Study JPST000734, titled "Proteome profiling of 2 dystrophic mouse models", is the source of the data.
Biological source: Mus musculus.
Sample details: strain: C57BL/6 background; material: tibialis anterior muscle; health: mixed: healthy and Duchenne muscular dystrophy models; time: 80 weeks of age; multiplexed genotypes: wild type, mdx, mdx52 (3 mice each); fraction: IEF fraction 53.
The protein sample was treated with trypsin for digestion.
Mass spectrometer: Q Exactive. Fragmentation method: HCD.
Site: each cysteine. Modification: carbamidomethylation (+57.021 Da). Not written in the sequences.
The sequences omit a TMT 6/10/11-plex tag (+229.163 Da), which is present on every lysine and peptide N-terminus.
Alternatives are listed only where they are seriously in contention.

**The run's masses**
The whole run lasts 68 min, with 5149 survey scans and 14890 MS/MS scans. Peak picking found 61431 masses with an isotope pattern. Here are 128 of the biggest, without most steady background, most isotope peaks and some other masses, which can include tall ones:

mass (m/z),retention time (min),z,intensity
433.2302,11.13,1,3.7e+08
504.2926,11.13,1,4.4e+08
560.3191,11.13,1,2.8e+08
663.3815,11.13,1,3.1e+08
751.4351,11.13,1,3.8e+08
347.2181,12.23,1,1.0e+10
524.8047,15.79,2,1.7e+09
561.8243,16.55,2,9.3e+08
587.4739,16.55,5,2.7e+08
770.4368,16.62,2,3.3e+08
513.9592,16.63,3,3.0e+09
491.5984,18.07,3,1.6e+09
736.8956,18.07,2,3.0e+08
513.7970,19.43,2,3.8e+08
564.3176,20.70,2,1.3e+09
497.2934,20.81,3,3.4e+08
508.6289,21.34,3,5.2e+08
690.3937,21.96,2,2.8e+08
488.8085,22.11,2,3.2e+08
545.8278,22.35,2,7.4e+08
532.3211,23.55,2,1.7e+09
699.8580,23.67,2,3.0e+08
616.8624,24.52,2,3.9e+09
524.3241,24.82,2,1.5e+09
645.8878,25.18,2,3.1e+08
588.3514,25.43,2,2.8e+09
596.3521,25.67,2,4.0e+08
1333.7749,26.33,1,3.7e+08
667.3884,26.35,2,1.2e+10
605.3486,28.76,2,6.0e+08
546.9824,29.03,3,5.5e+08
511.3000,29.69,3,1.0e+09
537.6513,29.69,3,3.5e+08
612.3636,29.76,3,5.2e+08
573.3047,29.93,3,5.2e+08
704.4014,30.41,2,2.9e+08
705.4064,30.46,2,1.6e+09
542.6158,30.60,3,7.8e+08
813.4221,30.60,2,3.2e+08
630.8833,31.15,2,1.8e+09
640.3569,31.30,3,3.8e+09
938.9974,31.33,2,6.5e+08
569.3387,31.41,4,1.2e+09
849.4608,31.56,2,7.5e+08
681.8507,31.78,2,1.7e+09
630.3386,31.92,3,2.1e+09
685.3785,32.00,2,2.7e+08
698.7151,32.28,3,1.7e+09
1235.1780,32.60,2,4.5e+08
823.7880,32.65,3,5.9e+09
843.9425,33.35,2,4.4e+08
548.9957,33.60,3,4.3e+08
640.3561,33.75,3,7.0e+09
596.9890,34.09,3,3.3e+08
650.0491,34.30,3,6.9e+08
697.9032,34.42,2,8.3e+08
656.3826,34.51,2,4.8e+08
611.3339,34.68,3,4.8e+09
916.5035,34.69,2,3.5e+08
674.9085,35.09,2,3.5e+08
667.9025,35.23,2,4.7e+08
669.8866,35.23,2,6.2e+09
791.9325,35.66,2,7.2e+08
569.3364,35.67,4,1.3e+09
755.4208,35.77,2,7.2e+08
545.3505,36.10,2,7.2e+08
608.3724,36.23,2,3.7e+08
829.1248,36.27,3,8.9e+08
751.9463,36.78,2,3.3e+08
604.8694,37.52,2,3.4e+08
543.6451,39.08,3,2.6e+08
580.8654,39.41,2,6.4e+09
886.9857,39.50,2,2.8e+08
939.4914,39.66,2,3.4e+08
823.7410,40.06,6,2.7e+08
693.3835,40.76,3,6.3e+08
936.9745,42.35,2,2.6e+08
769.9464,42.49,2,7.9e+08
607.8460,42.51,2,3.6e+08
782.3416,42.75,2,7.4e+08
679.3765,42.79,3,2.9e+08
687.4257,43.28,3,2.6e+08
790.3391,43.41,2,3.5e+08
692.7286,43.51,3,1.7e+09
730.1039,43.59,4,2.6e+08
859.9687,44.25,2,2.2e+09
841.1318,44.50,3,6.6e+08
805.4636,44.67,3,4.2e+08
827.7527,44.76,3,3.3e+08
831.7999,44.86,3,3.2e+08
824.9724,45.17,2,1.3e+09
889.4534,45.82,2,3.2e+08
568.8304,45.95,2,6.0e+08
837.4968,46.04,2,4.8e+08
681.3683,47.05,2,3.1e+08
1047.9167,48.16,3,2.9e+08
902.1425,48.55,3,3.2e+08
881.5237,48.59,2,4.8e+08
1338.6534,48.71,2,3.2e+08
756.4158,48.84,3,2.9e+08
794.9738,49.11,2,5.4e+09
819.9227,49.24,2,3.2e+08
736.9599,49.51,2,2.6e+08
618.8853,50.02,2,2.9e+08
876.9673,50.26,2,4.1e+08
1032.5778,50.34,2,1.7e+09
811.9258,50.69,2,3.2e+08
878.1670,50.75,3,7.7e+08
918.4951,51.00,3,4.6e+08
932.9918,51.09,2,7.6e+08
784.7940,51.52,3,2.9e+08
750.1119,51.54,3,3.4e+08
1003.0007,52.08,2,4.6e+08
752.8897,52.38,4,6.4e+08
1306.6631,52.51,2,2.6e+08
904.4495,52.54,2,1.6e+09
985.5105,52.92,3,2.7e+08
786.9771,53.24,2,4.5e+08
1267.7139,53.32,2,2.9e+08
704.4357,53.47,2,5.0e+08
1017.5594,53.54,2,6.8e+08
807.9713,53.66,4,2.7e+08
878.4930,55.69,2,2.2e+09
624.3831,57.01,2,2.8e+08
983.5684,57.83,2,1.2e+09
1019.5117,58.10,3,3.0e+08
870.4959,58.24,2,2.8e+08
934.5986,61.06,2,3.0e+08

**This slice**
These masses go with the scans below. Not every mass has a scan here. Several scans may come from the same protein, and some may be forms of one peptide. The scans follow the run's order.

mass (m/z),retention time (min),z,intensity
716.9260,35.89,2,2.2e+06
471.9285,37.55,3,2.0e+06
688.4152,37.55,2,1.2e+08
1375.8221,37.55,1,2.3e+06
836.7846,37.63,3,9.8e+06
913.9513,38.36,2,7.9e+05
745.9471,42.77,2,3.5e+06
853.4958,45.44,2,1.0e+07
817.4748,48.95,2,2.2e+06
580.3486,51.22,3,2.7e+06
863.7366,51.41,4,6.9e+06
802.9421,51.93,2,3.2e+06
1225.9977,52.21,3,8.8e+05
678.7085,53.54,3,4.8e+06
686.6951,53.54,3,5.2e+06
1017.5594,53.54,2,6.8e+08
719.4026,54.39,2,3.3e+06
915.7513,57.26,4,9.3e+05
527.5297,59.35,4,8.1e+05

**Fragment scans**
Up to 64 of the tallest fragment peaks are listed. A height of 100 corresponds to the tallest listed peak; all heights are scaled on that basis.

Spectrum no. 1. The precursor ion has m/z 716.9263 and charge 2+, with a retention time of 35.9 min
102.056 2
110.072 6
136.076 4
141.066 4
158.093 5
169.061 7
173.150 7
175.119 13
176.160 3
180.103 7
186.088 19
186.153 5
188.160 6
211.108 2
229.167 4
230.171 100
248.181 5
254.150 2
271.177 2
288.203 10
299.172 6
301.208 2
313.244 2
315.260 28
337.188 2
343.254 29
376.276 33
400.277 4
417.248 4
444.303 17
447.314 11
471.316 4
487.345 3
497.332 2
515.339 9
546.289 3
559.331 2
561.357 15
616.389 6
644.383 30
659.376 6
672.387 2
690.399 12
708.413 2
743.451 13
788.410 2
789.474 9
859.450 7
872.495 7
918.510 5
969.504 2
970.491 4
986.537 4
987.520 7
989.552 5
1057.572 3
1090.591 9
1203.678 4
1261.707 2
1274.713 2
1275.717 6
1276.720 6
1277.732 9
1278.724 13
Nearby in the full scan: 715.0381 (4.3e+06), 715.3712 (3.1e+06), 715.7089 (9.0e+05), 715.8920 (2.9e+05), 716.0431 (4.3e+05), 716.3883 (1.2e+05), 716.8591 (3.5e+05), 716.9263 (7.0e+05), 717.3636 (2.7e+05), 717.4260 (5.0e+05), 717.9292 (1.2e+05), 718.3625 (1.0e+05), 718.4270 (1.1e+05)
Annotated peaks: y1 = 376.276 | y2 = 447.314 | y3 = 561.357 | y4 = 690.399 | y5 = 789.474 | y6 = 918.510 | y7 = 989.552 | y8 = 1090.591 | b1 = 343.254 | b2 = 444.303 | b3 = 515.339 | b4 = 644.383 | b5 = 743.451 | b6 = 872.495 | b7 = 986.537 | b8 = 1057.572 | y4-H2O = 672.387 | y4-NH3(2+) = 337.188 | b3-H2O = 497.332 | b7-NH3 = 969.504 | a1 = 315.260 | a3 = 487.345 | a4 = 616.389 | precursor-NH3(2+) = 708.413 | int. NA-CO = 158.093 | int. NA = 186.088 | imm(E) = 102.056 | cleaved tag = 230.171
Top candidate: LTAEVENAK 99%

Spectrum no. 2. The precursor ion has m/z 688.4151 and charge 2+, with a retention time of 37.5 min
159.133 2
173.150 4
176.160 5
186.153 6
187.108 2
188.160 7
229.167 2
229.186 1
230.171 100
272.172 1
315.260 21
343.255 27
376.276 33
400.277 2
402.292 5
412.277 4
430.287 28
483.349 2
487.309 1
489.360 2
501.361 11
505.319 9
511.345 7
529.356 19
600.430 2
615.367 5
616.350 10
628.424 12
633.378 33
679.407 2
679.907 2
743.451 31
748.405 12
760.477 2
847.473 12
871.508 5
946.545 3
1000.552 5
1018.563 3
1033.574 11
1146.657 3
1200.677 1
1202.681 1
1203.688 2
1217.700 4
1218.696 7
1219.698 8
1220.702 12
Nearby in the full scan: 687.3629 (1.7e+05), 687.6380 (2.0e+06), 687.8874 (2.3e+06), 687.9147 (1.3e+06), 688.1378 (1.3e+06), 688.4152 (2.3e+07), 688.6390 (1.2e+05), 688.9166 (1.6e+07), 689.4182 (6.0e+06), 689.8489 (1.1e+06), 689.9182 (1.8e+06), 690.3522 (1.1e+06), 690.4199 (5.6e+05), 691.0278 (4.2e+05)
Annotated peaks: y1 = 376.276 | y2 = 505.319 | y3 = 633.378 | y4 = 748.405 | y5 = 847.473 | y6 = 946.545 | y7 = 1033.574 | b1 = 343.255 | b2 = 430.287 | b3 = 529.356 | b4 = 628.424 | b5 = 743.451 | b6 = 871.508 | b7 = 1000.552 | y2-H2O = 487.309 | y3-H2O = 615.367 | y3-NH3 = 616.350 | b2-H2O = 412.277 | b3-H2O = 511.345 | a1 = 315.260 | a2 = 402.292 | a3 = 501.361 | a4 = 600.430 | precursor-H2O(2+) = 679.407 | precursor-NH3(2+) = 679.907 | int. SV = 187.108 | cleaved tag = 230.171
Top candidate: LSVVDQEK 99%
Protein: Beta-enolase (Eno3, P21550)

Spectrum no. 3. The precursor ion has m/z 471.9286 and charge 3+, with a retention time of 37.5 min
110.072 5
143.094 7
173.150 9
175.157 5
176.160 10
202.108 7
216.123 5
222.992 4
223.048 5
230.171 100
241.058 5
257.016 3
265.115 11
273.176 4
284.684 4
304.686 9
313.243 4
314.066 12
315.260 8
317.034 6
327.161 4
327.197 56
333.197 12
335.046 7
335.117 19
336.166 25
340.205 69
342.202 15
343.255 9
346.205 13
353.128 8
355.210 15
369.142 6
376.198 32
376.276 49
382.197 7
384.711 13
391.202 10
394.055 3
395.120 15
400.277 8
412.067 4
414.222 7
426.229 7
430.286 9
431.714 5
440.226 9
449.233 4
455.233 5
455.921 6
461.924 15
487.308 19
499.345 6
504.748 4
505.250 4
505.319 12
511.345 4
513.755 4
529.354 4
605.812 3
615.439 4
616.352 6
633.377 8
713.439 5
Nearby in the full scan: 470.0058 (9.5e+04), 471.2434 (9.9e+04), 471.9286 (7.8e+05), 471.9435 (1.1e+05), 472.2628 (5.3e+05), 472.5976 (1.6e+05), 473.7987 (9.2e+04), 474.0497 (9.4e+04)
Relative to scan 2, this peptide measures about 37.95 Da heavier. Recurring here: that scan's b1, b2, b3, y1, y2 and y3.
Annotated peaks: y1 = 376.276 | y2 = 505.319 | y3 = 633.377 | b1 = 343.255 | b2 = 430.286 | b3 = 529.354 | y2-H2O = 487.308 | y3-NH3 = 616.352 | b3-H2O = 511.345 | a1 = 315.260 | cleaved tag = 230.171
Top candidate: LSVVDQEK, carrying a calcium ion in place of two protons (+37.947 Da) at an undetermined site 90%
Protein: Beta-enolase (Eno3, P21550)

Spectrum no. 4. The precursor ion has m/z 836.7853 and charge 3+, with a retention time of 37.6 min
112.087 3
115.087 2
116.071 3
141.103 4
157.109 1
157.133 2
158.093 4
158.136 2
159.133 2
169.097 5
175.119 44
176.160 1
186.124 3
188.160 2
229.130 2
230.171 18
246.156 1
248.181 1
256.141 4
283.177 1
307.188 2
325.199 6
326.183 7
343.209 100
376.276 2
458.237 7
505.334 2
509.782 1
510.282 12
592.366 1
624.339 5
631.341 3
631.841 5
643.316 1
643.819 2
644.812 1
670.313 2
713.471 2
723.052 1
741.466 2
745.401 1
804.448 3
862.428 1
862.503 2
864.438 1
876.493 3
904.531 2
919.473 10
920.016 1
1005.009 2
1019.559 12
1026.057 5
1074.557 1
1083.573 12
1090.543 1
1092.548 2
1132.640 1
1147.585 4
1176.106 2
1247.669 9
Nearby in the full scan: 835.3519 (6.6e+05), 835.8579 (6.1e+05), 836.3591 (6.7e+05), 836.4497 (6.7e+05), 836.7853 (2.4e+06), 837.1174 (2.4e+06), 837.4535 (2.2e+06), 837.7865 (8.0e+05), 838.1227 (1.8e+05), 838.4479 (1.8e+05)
Annotated peaks: y1 = 175.119 | y2 = 246.156 | y3 = 343.209 | y4 = 458.237 | y6 = 670.313 | y9(2+) = 631.341 | y11(2+) = 745.401 | b3 = 741.466 | b4 = 904.531 | b5 = 1019.559 | b5(2+) = 510.282 | b6 = 1132.640 | b7 = 1247.669 | b7(2+) = 624.339 | b10(2+) = 920.016 | b12(2+) = 1026.057 | b13(2+) = 1083.573 | y1-H2O = 157.109 | y1-NH3 = 158.093 | y2-NH3 = 229.130 | y3-H2O = 325.199 | y3-NH3 = 326.183 | b13-H2O(2+) = 1074.557 | a3 = 713.471 | int. PA-CO = 141.103 | int. PA = 169.097 | int. FK = 505.334 | int. FKS = 592.366 | imm(R-NH3) = 112.087 | cleaved tag = 230.171 | y9(2+) M+1 = 631.841
Top candidate: N(-nh3)GKYDLDFKSPDDPAR 70%
Protein: Beta-enolase (Eno3, P21550), if the peptide is right

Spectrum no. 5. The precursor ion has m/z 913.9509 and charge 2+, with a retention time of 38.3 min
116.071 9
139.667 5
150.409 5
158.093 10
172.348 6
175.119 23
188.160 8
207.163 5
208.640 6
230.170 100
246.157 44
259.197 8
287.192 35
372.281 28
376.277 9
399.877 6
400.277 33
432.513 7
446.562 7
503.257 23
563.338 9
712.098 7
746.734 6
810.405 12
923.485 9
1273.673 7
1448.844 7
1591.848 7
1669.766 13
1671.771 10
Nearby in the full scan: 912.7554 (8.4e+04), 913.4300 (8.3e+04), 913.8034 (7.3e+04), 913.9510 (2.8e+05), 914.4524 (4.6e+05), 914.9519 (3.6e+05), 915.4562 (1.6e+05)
Annotated peaks: y1 = 175.119 | y2 = 246.157 | y5 = 503.257 | b1 = 287.192 | b2 = 400.277 | b3 = 563.338 | b5 = 810.405 | b6 = 923.485 | y1-NH3 = 158.093 | a1 = 259.197 | a2 = 372.281 | cleaved tag = 230.170
Top candidate: GLYSCLASNEAGEAR 99%
Protein: Hemicentin-2 (Hmcn2, A2AJ76)

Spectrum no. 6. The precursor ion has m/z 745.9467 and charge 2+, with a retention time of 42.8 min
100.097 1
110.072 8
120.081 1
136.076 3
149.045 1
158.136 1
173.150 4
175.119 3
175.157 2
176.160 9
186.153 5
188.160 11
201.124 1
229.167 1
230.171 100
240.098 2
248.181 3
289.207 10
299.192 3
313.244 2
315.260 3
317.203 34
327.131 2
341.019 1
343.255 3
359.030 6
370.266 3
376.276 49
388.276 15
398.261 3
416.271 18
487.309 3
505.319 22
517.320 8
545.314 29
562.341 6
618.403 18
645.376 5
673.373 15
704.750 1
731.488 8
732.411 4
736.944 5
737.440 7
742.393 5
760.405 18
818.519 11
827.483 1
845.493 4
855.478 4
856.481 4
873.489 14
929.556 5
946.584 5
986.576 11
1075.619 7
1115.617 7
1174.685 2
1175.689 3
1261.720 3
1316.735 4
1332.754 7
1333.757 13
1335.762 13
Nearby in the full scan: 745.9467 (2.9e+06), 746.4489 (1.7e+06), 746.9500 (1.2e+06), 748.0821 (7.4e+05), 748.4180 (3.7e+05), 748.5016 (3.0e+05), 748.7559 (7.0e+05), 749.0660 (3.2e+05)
Annotated peaks: y1 = 376.276 | y2 = 505.319 | y3 = 618.403 | y4 = 731.488 | y5 = 818.519 | y6 = 946.584 | y7 = 1075.619 | y8 = 1174.685 | b1 = 317.203 | b2 = 416.271 | b3 = 545.314 | b4 = 673.373 | b5 = 760.405 | b6 = 873.489 | b7 = 986.576 | b8 = 1115.617 | y2-H2O = 487.309 | y6-NH3 = 929.556 | b2-H2O = 398.261 | b5-H2O = 742.393 | b6-H2O = 855.478 | a1 = 289.207 | a2 = 388.276 | a3 = 517.320 | a4 = 645.376 | a5 = 732.411 | a6 = 845.493 | precursor-H2O(2+) = 736.944 | precursor-NH3(2+) = 737.440 | int. SL = 201.124 | cleaved tag = 230.171 | b6-H2O M+1 = 856.481 | y8 M+1 = 1175.689
Top candidate: SVEQSLLEK 99%
Protein: Cell growth regulator with RING finger domain protein 1 (Cgrrf1, Q8BMJ7)

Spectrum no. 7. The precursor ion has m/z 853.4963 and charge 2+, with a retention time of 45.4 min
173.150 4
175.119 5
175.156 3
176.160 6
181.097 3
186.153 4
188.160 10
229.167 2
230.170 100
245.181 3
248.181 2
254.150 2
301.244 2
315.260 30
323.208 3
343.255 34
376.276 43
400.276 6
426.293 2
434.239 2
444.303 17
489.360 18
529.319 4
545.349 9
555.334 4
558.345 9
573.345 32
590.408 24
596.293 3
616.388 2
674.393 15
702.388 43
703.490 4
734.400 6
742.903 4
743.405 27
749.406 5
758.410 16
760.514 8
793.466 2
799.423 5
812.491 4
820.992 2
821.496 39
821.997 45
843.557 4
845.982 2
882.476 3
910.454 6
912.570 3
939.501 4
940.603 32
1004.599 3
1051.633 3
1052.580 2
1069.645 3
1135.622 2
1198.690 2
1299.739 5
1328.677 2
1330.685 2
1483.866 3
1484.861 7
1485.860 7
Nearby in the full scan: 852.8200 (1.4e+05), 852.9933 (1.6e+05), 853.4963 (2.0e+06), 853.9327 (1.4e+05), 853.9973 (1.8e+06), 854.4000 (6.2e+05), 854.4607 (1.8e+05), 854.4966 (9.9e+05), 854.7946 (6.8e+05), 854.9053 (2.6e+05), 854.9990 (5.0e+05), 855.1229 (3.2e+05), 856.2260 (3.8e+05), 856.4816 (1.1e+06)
Annotated peaks: y1 = 376.276 | y2 = 489.360 | y3 = 590.408 | y4 = 703.490 | y5 = 760.514 | y7 = 1004.599 | b1 = 343.255 | b2 = 444.303 | b3 = 573.345 | b4 = 702.388 | y7-CH4SO = 940.603 | y8-CH4SO = 1069.645 | y9-CH4SO = 1198.690 | y10-CH4SO = 1299.739 | b2-H2O = 426.293 | b3-H2O = 555.334 | b6-CH4SO = 882.476 | b7-CH4SO = 939.501 | b8-CH4SO = 1052.580 | a1 = 315.260 | a3 = 545.349 | a4 = 674.393 | precursor-CH4SO(2+) = 821.496 | cleaved tag = 230.170 | precursor-CH4SO(2+) M+1 = 821.997
Top candidate: ITEEPM(ox)GITLK 99%
Protein: 55 kDa erythrocyte membrane protein (Mpp1, P70290)

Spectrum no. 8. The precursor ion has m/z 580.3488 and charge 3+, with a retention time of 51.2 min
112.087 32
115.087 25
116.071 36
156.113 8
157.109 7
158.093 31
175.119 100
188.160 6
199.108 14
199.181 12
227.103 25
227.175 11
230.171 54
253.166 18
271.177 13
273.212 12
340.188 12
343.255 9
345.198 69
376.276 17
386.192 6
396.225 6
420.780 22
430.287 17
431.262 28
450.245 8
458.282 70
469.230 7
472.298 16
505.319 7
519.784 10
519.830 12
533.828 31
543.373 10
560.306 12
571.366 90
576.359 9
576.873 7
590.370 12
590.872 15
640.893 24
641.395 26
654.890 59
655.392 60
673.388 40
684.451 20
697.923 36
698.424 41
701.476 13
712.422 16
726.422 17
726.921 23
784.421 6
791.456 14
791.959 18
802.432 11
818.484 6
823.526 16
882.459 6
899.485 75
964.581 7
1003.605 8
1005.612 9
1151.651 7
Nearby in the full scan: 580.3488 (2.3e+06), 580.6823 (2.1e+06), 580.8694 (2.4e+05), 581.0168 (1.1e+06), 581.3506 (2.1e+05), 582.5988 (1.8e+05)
Annotated peaks: y1 = 175.119 | y3 = 431.262 | y4 = 560.306 | y5 = 673.388 | y6 = 802.432 | y7 = 899.485 | y7(2+) = 450.245 | y11(2+) = 697.923 | b1 = 345.198 | b2 = 458.282 | b3 = 571.366 | b4 = 684.451 | b5(2+) = 420.780 | b7(2+) = 533.828 | b8(2+) = 590.370 | b9(2+) = 654.890 | b10(2+) = 726.422 | y1-H2O = 157.109 | y1-NH3 = 158.093 | y2-NH3 = 271.177 | y6-H2O = 784.421 | y7-NH3 = 882.459 | y8-NH3(2+) = 519.784 | y9-NH3 = 1151.651 | b5-NH3 = 823.526 | a2 = 430.287 | a3 = 543.373 | int. PE-CO = 199.108 | int. IL-CO = 199.181 | int. PE = 227.103 | int. IL = 227.175 | int. PEL = 340.188 | int. LEE(me) = 386.192 | int. PELE = 469.230 | imm(R-NH3) = 112.087 | cleaved tag = 230.171 | b8(2+) M+1 = 590.872 | b9(2+) M+1 = 655.392 | y11(2+) M+1 = 698.424 | b10(2+) M+1 = 726.921
Top candidate: DILLRPELEE(me)LR 90%
Protein: NADH-cytochrome b5 reductase 3 (Cyb5r3, Q9DCN2)

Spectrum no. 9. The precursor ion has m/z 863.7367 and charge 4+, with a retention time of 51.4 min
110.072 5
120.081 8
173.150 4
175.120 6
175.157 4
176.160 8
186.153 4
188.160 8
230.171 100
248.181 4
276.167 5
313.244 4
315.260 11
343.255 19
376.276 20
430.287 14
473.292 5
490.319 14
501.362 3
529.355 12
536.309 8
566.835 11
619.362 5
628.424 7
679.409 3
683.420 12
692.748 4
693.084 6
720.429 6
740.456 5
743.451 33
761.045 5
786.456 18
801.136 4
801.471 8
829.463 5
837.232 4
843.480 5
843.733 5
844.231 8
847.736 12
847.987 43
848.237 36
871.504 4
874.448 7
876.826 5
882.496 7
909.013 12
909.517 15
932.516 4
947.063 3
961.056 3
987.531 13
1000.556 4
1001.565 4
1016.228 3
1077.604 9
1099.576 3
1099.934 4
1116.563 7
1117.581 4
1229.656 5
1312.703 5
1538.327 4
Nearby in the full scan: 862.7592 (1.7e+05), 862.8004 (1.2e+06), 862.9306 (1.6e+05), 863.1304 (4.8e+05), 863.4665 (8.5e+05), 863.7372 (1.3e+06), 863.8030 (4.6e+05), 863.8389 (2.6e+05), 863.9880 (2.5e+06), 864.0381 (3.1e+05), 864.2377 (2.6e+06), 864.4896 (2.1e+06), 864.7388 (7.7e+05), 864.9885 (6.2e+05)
Compared with scan 2, this peptide measures about 2076.10 Da heavier. Recurring here: scan 2's b1, b2, b3, b4, b5, b6, b7 and y1.
Annotated peaks: y1 = 376.276 | y2 = 490.319 | y3 = 619.362 | y6 = 874.448 | y7 = 987.531 | y9 = 1229.656 | b1 = 343.255 | b2 = 430.287 | b3 = 529.355 | b4 = 628.424 | b5 = 743.451 | b6 = 871.504 | b7 = 1000.556 | b8(2+) = 679.409 | b10(2+) = 786.456 | b12(3+) = 692.748 | y2-NH3 = 473.292 | y10-CH4SO = 1312.703 | b9-NH3(2+) = 720.429 | a1 = 315.260 | a3 = 501.362 | precursor-CH4SO(4+) = 847.736 | imm(F) = 120.081 | cleaved tag = 230.171 | b12(3+) M+1 = 693.084 | precursor-CH4SO(4+) M+1 = 847.987 | precursor-CH4SO(4+) M+2 = 848.237 | b7 M+1 = 1001.565
Top candidate: LSVVDQEKVDKFM(ox)IELD(-h2o)GTENK 80% or LSVVDQEKVDKFM(ox)IELDGT(-h2o)ENK 10%
Protein: Beta-enolase (Eno3, P21550)

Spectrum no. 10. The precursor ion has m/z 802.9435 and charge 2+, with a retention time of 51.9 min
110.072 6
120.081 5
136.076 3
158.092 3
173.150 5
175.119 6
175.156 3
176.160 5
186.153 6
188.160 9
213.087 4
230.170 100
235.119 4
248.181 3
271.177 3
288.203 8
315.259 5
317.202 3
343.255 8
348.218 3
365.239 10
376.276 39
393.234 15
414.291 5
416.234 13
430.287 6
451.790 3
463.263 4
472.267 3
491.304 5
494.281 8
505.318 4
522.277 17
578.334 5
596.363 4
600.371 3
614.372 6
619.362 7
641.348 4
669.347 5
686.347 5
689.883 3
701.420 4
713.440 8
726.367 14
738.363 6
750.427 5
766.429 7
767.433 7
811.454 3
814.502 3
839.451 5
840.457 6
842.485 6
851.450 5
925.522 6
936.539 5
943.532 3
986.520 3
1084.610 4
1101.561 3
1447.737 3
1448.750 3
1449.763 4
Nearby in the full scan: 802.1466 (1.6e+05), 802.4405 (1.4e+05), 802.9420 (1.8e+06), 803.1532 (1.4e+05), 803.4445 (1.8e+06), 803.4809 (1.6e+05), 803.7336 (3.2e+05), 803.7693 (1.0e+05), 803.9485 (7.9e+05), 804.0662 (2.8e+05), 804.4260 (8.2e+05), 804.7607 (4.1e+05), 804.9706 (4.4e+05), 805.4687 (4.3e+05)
Annotated peaks: y1 = 376.276 | y2 = 505.318 | y3 = 619.362 | y4 = 766.429 | y6 = 936.539 | b1 = 393.234 | b2 = 522.277 | b3 = 669.347 | b4 = 726.367 | b5 = 839.451 | b6 = 986.520 | a1 = 365.239 | a2 = 494.281 | a3 = 641.348 | a5 = 811.454 | imm(F) = 120.081 | imm(Y) = 136.076 | cleaved tag = 230.170 | b5 M+1 = 840.457
Top candidate: YEFGIFNQ(deam)K 98%
Protein: Glycogen phosphorylase, muscle form (Pygm, Q9WUB3) (or a close relative)

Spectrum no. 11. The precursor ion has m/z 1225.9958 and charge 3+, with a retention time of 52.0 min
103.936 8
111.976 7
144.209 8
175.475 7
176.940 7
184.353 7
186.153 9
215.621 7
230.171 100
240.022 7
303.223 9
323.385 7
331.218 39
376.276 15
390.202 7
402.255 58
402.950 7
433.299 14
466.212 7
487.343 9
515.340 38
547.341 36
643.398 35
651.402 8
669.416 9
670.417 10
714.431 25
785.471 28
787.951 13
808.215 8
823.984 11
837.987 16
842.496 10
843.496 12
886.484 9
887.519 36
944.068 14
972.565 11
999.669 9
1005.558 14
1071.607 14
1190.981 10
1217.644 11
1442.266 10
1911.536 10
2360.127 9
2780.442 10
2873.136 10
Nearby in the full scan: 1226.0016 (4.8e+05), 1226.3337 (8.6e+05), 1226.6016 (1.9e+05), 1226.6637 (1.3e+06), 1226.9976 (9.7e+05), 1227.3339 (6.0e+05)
Annotated peaks: y1 = 376.276 | y2 = 433.299 | b1 = 331.218 | b2 = 402.255 | b3 = 515.340 | b4 = 643.398 | b5 = 714.431 | b6 = 785.471 | b7 = 842.496 | b8 = 1005.558 | b10 = 1217.644 | b11(2+) = 787.951 | a1 = 303.223 | a3 = 487.343 | int. PDKV = 669.416 | cleaved tag = 230.171
Top candidate: TAIQAAGYPDKVVIGM(ox)DVAASEFYRN(deam)GK 75% or TAIQAAGYPDKVVIGM(ox)DVAASEFYRNGK as its M+1 isotope 15%
Protein: Beta-enolase (Eno3, P21550)

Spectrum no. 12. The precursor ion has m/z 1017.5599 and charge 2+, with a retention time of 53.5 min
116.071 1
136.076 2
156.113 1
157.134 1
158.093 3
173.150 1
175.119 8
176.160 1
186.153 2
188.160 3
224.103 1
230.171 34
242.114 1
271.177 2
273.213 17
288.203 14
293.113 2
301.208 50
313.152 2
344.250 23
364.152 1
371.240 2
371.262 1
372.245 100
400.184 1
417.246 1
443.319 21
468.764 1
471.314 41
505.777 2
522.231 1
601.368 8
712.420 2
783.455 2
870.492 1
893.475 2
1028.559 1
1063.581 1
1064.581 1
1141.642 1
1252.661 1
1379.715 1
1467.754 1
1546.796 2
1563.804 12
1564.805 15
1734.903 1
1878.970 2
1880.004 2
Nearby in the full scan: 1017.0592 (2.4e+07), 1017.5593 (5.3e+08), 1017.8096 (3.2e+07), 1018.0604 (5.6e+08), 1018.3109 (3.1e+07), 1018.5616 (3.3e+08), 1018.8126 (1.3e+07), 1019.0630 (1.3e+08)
Annotated peaks: y1 = 175.119 | y2 = 288.203 | y3 = 417.246 | y5 = 601.368 | y7 = 893.475 | y9 = 1063.581 | y13 = 1379.715 | y15 = 1563.804 | b1 = 301.208 | b2 = 372.245 | b3 = 471.314 | b6 = 712.420 | b7 = 783.455 | b8 = 870.492 | b10 = 1028.559 | b11 = 1141.642 | y1-NH3 = 158.093 | y2-NH3 = 271.177 | a1 = 273.213 | a2 = 344.250 | a3 = 443.319 | int. PSG-H2O = 224.103 | int. PSG = 242.114 | int. YE = 293.113 | int. PSGA = 313.152 | int. YEA = 364.152 | int. PSGAS = 400.184 | imm(Y) = 136.076 | cleaved tag = 230.171 | y9 M+1 = 1064.581 | y15 M+1 = 1564.805
Top candidate: AAVPSGASTGIYEALELR 99%
Protein: Beta-enolase (Eno3, P21550) (or a close relative)

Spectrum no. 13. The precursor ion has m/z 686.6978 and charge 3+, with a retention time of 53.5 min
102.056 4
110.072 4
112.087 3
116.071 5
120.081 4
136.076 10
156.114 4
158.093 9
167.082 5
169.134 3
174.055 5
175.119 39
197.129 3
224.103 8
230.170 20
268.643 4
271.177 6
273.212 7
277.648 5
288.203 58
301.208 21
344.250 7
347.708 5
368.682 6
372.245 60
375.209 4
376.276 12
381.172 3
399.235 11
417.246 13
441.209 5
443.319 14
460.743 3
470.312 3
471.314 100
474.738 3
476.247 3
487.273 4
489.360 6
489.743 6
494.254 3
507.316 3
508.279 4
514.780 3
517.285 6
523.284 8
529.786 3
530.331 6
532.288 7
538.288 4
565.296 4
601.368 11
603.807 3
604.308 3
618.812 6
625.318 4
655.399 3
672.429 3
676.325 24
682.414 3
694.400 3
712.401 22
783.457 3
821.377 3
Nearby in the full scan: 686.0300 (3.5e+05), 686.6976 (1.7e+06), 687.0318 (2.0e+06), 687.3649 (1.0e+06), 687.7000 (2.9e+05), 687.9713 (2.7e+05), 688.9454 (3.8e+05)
Annotated peaks: none
Top candidate: unidentified

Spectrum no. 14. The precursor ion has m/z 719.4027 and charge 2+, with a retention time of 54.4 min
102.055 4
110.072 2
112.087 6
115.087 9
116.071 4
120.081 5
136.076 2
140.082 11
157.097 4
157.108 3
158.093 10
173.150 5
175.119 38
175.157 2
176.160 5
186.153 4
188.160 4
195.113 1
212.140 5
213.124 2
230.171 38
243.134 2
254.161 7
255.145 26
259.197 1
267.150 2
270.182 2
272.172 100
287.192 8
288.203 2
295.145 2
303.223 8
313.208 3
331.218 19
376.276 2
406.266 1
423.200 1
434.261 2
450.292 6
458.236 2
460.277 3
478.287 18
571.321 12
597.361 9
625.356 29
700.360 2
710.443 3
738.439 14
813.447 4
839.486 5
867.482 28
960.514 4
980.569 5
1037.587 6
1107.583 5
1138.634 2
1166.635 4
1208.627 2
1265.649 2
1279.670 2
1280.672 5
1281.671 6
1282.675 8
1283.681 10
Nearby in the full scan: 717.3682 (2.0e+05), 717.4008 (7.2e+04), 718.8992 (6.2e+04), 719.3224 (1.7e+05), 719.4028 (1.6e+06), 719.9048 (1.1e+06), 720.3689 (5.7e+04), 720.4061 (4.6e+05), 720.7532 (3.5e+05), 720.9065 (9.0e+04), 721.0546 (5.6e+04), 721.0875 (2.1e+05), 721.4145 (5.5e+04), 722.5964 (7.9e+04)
Annotated peaks: y1 = 175.119 | y2 = 272.172 | y4 = 458.236 | y5 = 571.321 | y6 = 700.360 | y7 = 813.447 | y8 = 960.514 | y9 = 1107.583 | b1 = 331.218 | b2 = 478.287 | b3 = 625.356 | b4 = 738.439 | b5 = 867.482 | b6 = 980.569 | b7 = 1037.587 | b8 = 1166.635 | y1-H2O = 157.108 | y1-NH3 = 158.093 | y2-H2O = 254.161 | y2-NH3 = 255.145 | b2-H2O = 460.277 | a1 = 303.223 | a2 = 450.292 | a3 = 597.361 | a4 = 710.443 | a5 = 839.486 | a8 = 1138.634 | int. IE = 243.134 | int. FF-CO = 267.150 | int. FF = 295.145 | imm(E) = 102.055 | imm(R-NH3) = 112.087 | imm(F) = 120.081 | cleaved tag = 230.171
Top candidate: TFFIEIGEPR 99%
Protein: Sodium/calcium exchanger 1 (Slc8a1, P70414)

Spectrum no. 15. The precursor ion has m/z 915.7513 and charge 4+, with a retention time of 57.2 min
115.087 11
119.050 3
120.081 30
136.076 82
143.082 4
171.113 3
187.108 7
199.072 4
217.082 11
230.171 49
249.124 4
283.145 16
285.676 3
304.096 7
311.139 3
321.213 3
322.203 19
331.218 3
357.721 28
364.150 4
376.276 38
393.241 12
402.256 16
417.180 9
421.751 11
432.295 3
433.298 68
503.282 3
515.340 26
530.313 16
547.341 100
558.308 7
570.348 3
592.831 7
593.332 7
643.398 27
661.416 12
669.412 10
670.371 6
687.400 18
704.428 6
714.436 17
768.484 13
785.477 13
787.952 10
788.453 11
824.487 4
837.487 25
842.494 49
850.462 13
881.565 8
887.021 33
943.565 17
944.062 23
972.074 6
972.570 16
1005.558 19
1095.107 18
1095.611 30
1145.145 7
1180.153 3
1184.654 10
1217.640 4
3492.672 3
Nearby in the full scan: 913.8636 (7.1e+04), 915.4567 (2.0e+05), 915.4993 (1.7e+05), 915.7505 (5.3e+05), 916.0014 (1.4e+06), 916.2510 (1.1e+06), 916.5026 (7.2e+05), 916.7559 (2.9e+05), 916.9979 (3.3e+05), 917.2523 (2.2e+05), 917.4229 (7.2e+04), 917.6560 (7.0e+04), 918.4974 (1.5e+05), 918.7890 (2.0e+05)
Annotated peaks: y1 = 376.276 | y2 = 433.298 | y4 = 704.428 | b1 = 331.218 | b2 = 402.256 | b3 = 515.340 | b4 = 643.398 | b5 = 714.436 | b6 = 785.477 | b7 = 842.494 | b8 = 1005.558 | b10 = 1217.640 | b11(2+) = 787.952 | b12(2+) = 837.487 | b13(2+) = 887.021 | b14(2+) = 943.565 | b15(2+) = 972.074 | b17(2+) = 1095.107 | b19(2+) = 1180.153 | y3-H2O = 530.313 | y4-NH3 = 687.400 | y5-NH3 = 850.462 | b7-H2O = 824.487 | int. AA-CO = 115.087 | int. AA = 143.082 | int. IG = 171.113 | int. SE-H2O = 199.072 | int. SE = 217.082 | int. FY-CO = 283.145 | int. GMD = 304.096 | int. FY = 311.139 | int. SEF = 364.150 | int. IGMD = 417.180 | int. PDK = 570.348 | int. PDKV = 669.412 | int. PDKVV = 768.484 | int. PDKVVI = 881.565 | imm(F) = 120.081 | imm(Y) = 136.076 | cleaved tag = 230.171 | b11(2+) M+1 = 788.453 | b14(2+) M+1 = 944.062 | b17(2+) M+1 = 1095.611
Top candidate: TAIQAAGYPDKVVIGMDVAASEFYRN(deam)GK 90%
Protein: Beta-enolase (Eno3, P21550)

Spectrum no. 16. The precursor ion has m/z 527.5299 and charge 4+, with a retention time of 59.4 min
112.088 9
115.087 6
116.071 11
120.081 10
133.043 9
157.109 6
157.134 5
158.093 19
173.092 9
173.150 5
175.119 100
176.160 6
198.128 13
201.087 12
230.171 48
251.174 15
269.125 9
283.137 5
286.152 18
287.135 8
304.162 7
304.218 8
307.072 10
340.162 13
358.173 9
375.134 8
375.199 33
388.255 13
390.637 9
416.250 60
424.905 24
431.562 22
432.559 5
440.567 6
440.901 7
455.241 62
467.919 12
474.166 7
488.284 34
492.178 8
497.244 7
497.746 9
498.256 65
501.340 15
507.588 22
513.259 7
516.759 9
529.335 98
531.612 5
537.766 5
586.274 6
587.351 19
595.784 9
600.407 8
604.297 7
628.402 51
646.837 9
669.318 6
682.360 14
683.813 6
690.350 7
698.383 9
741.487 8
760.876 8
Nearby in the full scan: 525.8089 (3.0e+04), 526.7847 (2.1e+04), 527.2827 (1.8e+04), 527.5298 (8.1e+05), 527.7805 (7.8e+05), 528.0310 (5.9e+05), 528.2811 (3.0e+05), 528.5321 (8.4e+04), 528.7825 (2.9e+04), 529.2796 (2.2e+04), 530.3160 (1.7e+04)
Annotated peaks: y1 = 175.119 | y2 = 304.162 | y3 = 375.199 | y4 = 488.284 | y5 = 587.351 | y9(2+) = 498.256 | y12(2+) = 683.813 | b1 = 416.250 | b2 = 529.335 | b3 = 628.402 | b4 = 741.487 | y1-H2O = 157.109 | y1-NH3 = 158.093 | y2-H2O = 286.152 | y2-NH3 = 287.135 | y3-NH3 = 358.173 | y10-H2O(2+) = 537.766 | a1 = 388.255 | a2 = 501.340 | a3 = 600.407 | int. AE-CO = 173.092 | int. AE = 201.087 | int. NPG = 269.125 | imm(R-NH3) = 112.088 | imm(C(cam)) = 133.043 | cleaved tag = 230.171
Top candidate: WLVLCNPGLAEVIAER plus a potassium ion in place of a proton (+37.956 Da), site not determined 90%
Protein: Glycogen phosphorylase, muscle form (Pygm, Q9WUB3)

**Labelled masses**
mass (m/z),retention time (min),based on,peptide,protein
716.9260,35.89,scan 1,LTAEVENAK,-
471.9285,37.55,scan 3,LSVVDQEK with a calcium ion in place of two protons (+37.947 Da); the site is not settled,Eno3
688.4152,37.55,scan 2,LSVVDQEK,Eno3
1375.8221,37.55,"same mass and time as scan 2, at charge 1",LSVVDQEK,Eno3
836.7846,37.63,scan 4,N(-nh3)GKYDLDFKSPDDPAR (uncertain),"Eno3, if the peptide is right"
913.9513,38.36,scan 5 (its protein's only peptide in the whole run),GLYSCLASNEAGEAR,Hmcn2 (rests on one peptide)
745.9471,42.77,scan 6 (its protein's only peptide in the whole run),SVEQSLLEK,Cgrrf1 (rests on one peptide)
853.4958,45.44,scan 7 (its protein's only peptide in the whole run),ITEEPM(ox)GITLK,Mpp1 (rests on one peptide)
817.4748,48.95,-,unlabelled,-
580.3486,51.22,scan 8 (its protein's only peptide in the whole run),DILLRPELEE(me)LR,Cyb5r3 (rests on one peptide)
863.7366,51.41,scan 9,LSVVDQEKVDKFM(ox)IELD(-h2o)GTENK (site uncertain),Eno3
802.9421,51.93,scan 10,YEFGIFNQ(deam)K,Pygm (or a close relative)
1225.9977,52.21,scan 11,TAIQAAGYPDKVVIGM(ox)DVAASEFYRN(deam)GK (uncertain),Eno3
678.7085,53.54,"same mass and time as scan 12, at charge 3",AAVPSGASTGIYEALELR,Eno3 (or a close relative)
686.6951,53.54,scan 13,unlabelled,-
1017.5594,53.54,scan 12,AAVPSGASTGIYEALELR,Eno3 (or a close relative)
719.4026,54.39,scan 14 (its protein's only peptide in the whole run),TFFIEIGEPR,Slc8a1 (rests on one peptide)
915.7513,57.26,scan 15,TAIQAAGYPDKVVIGMDVAASEFYRN(deam)GK,Eno3
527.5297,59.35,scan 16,WLVLCNPGLAEVIAER + a potassium ion in place of a proton (+37.956 Da) (site open),Pygm

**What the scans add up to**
- Scans 2, 3, 9, 11, 12 and 15: 4 peptides of Beta-enolase (Eno3, P21550). These scans cover residues 33-50, 82-103 and 229-256 of its 434 residues. 1 of the peptides could also come from a close relative. Scan 4 may belong here too.
- Scans 10 and 16: 2 peptides of Glycogen phosphorylase, muscle form (Pygm, Q9WUB3). These scans cover residues 162-170 and 492-507 of its 842 residues. 1 of the peptides could also come from a close relative.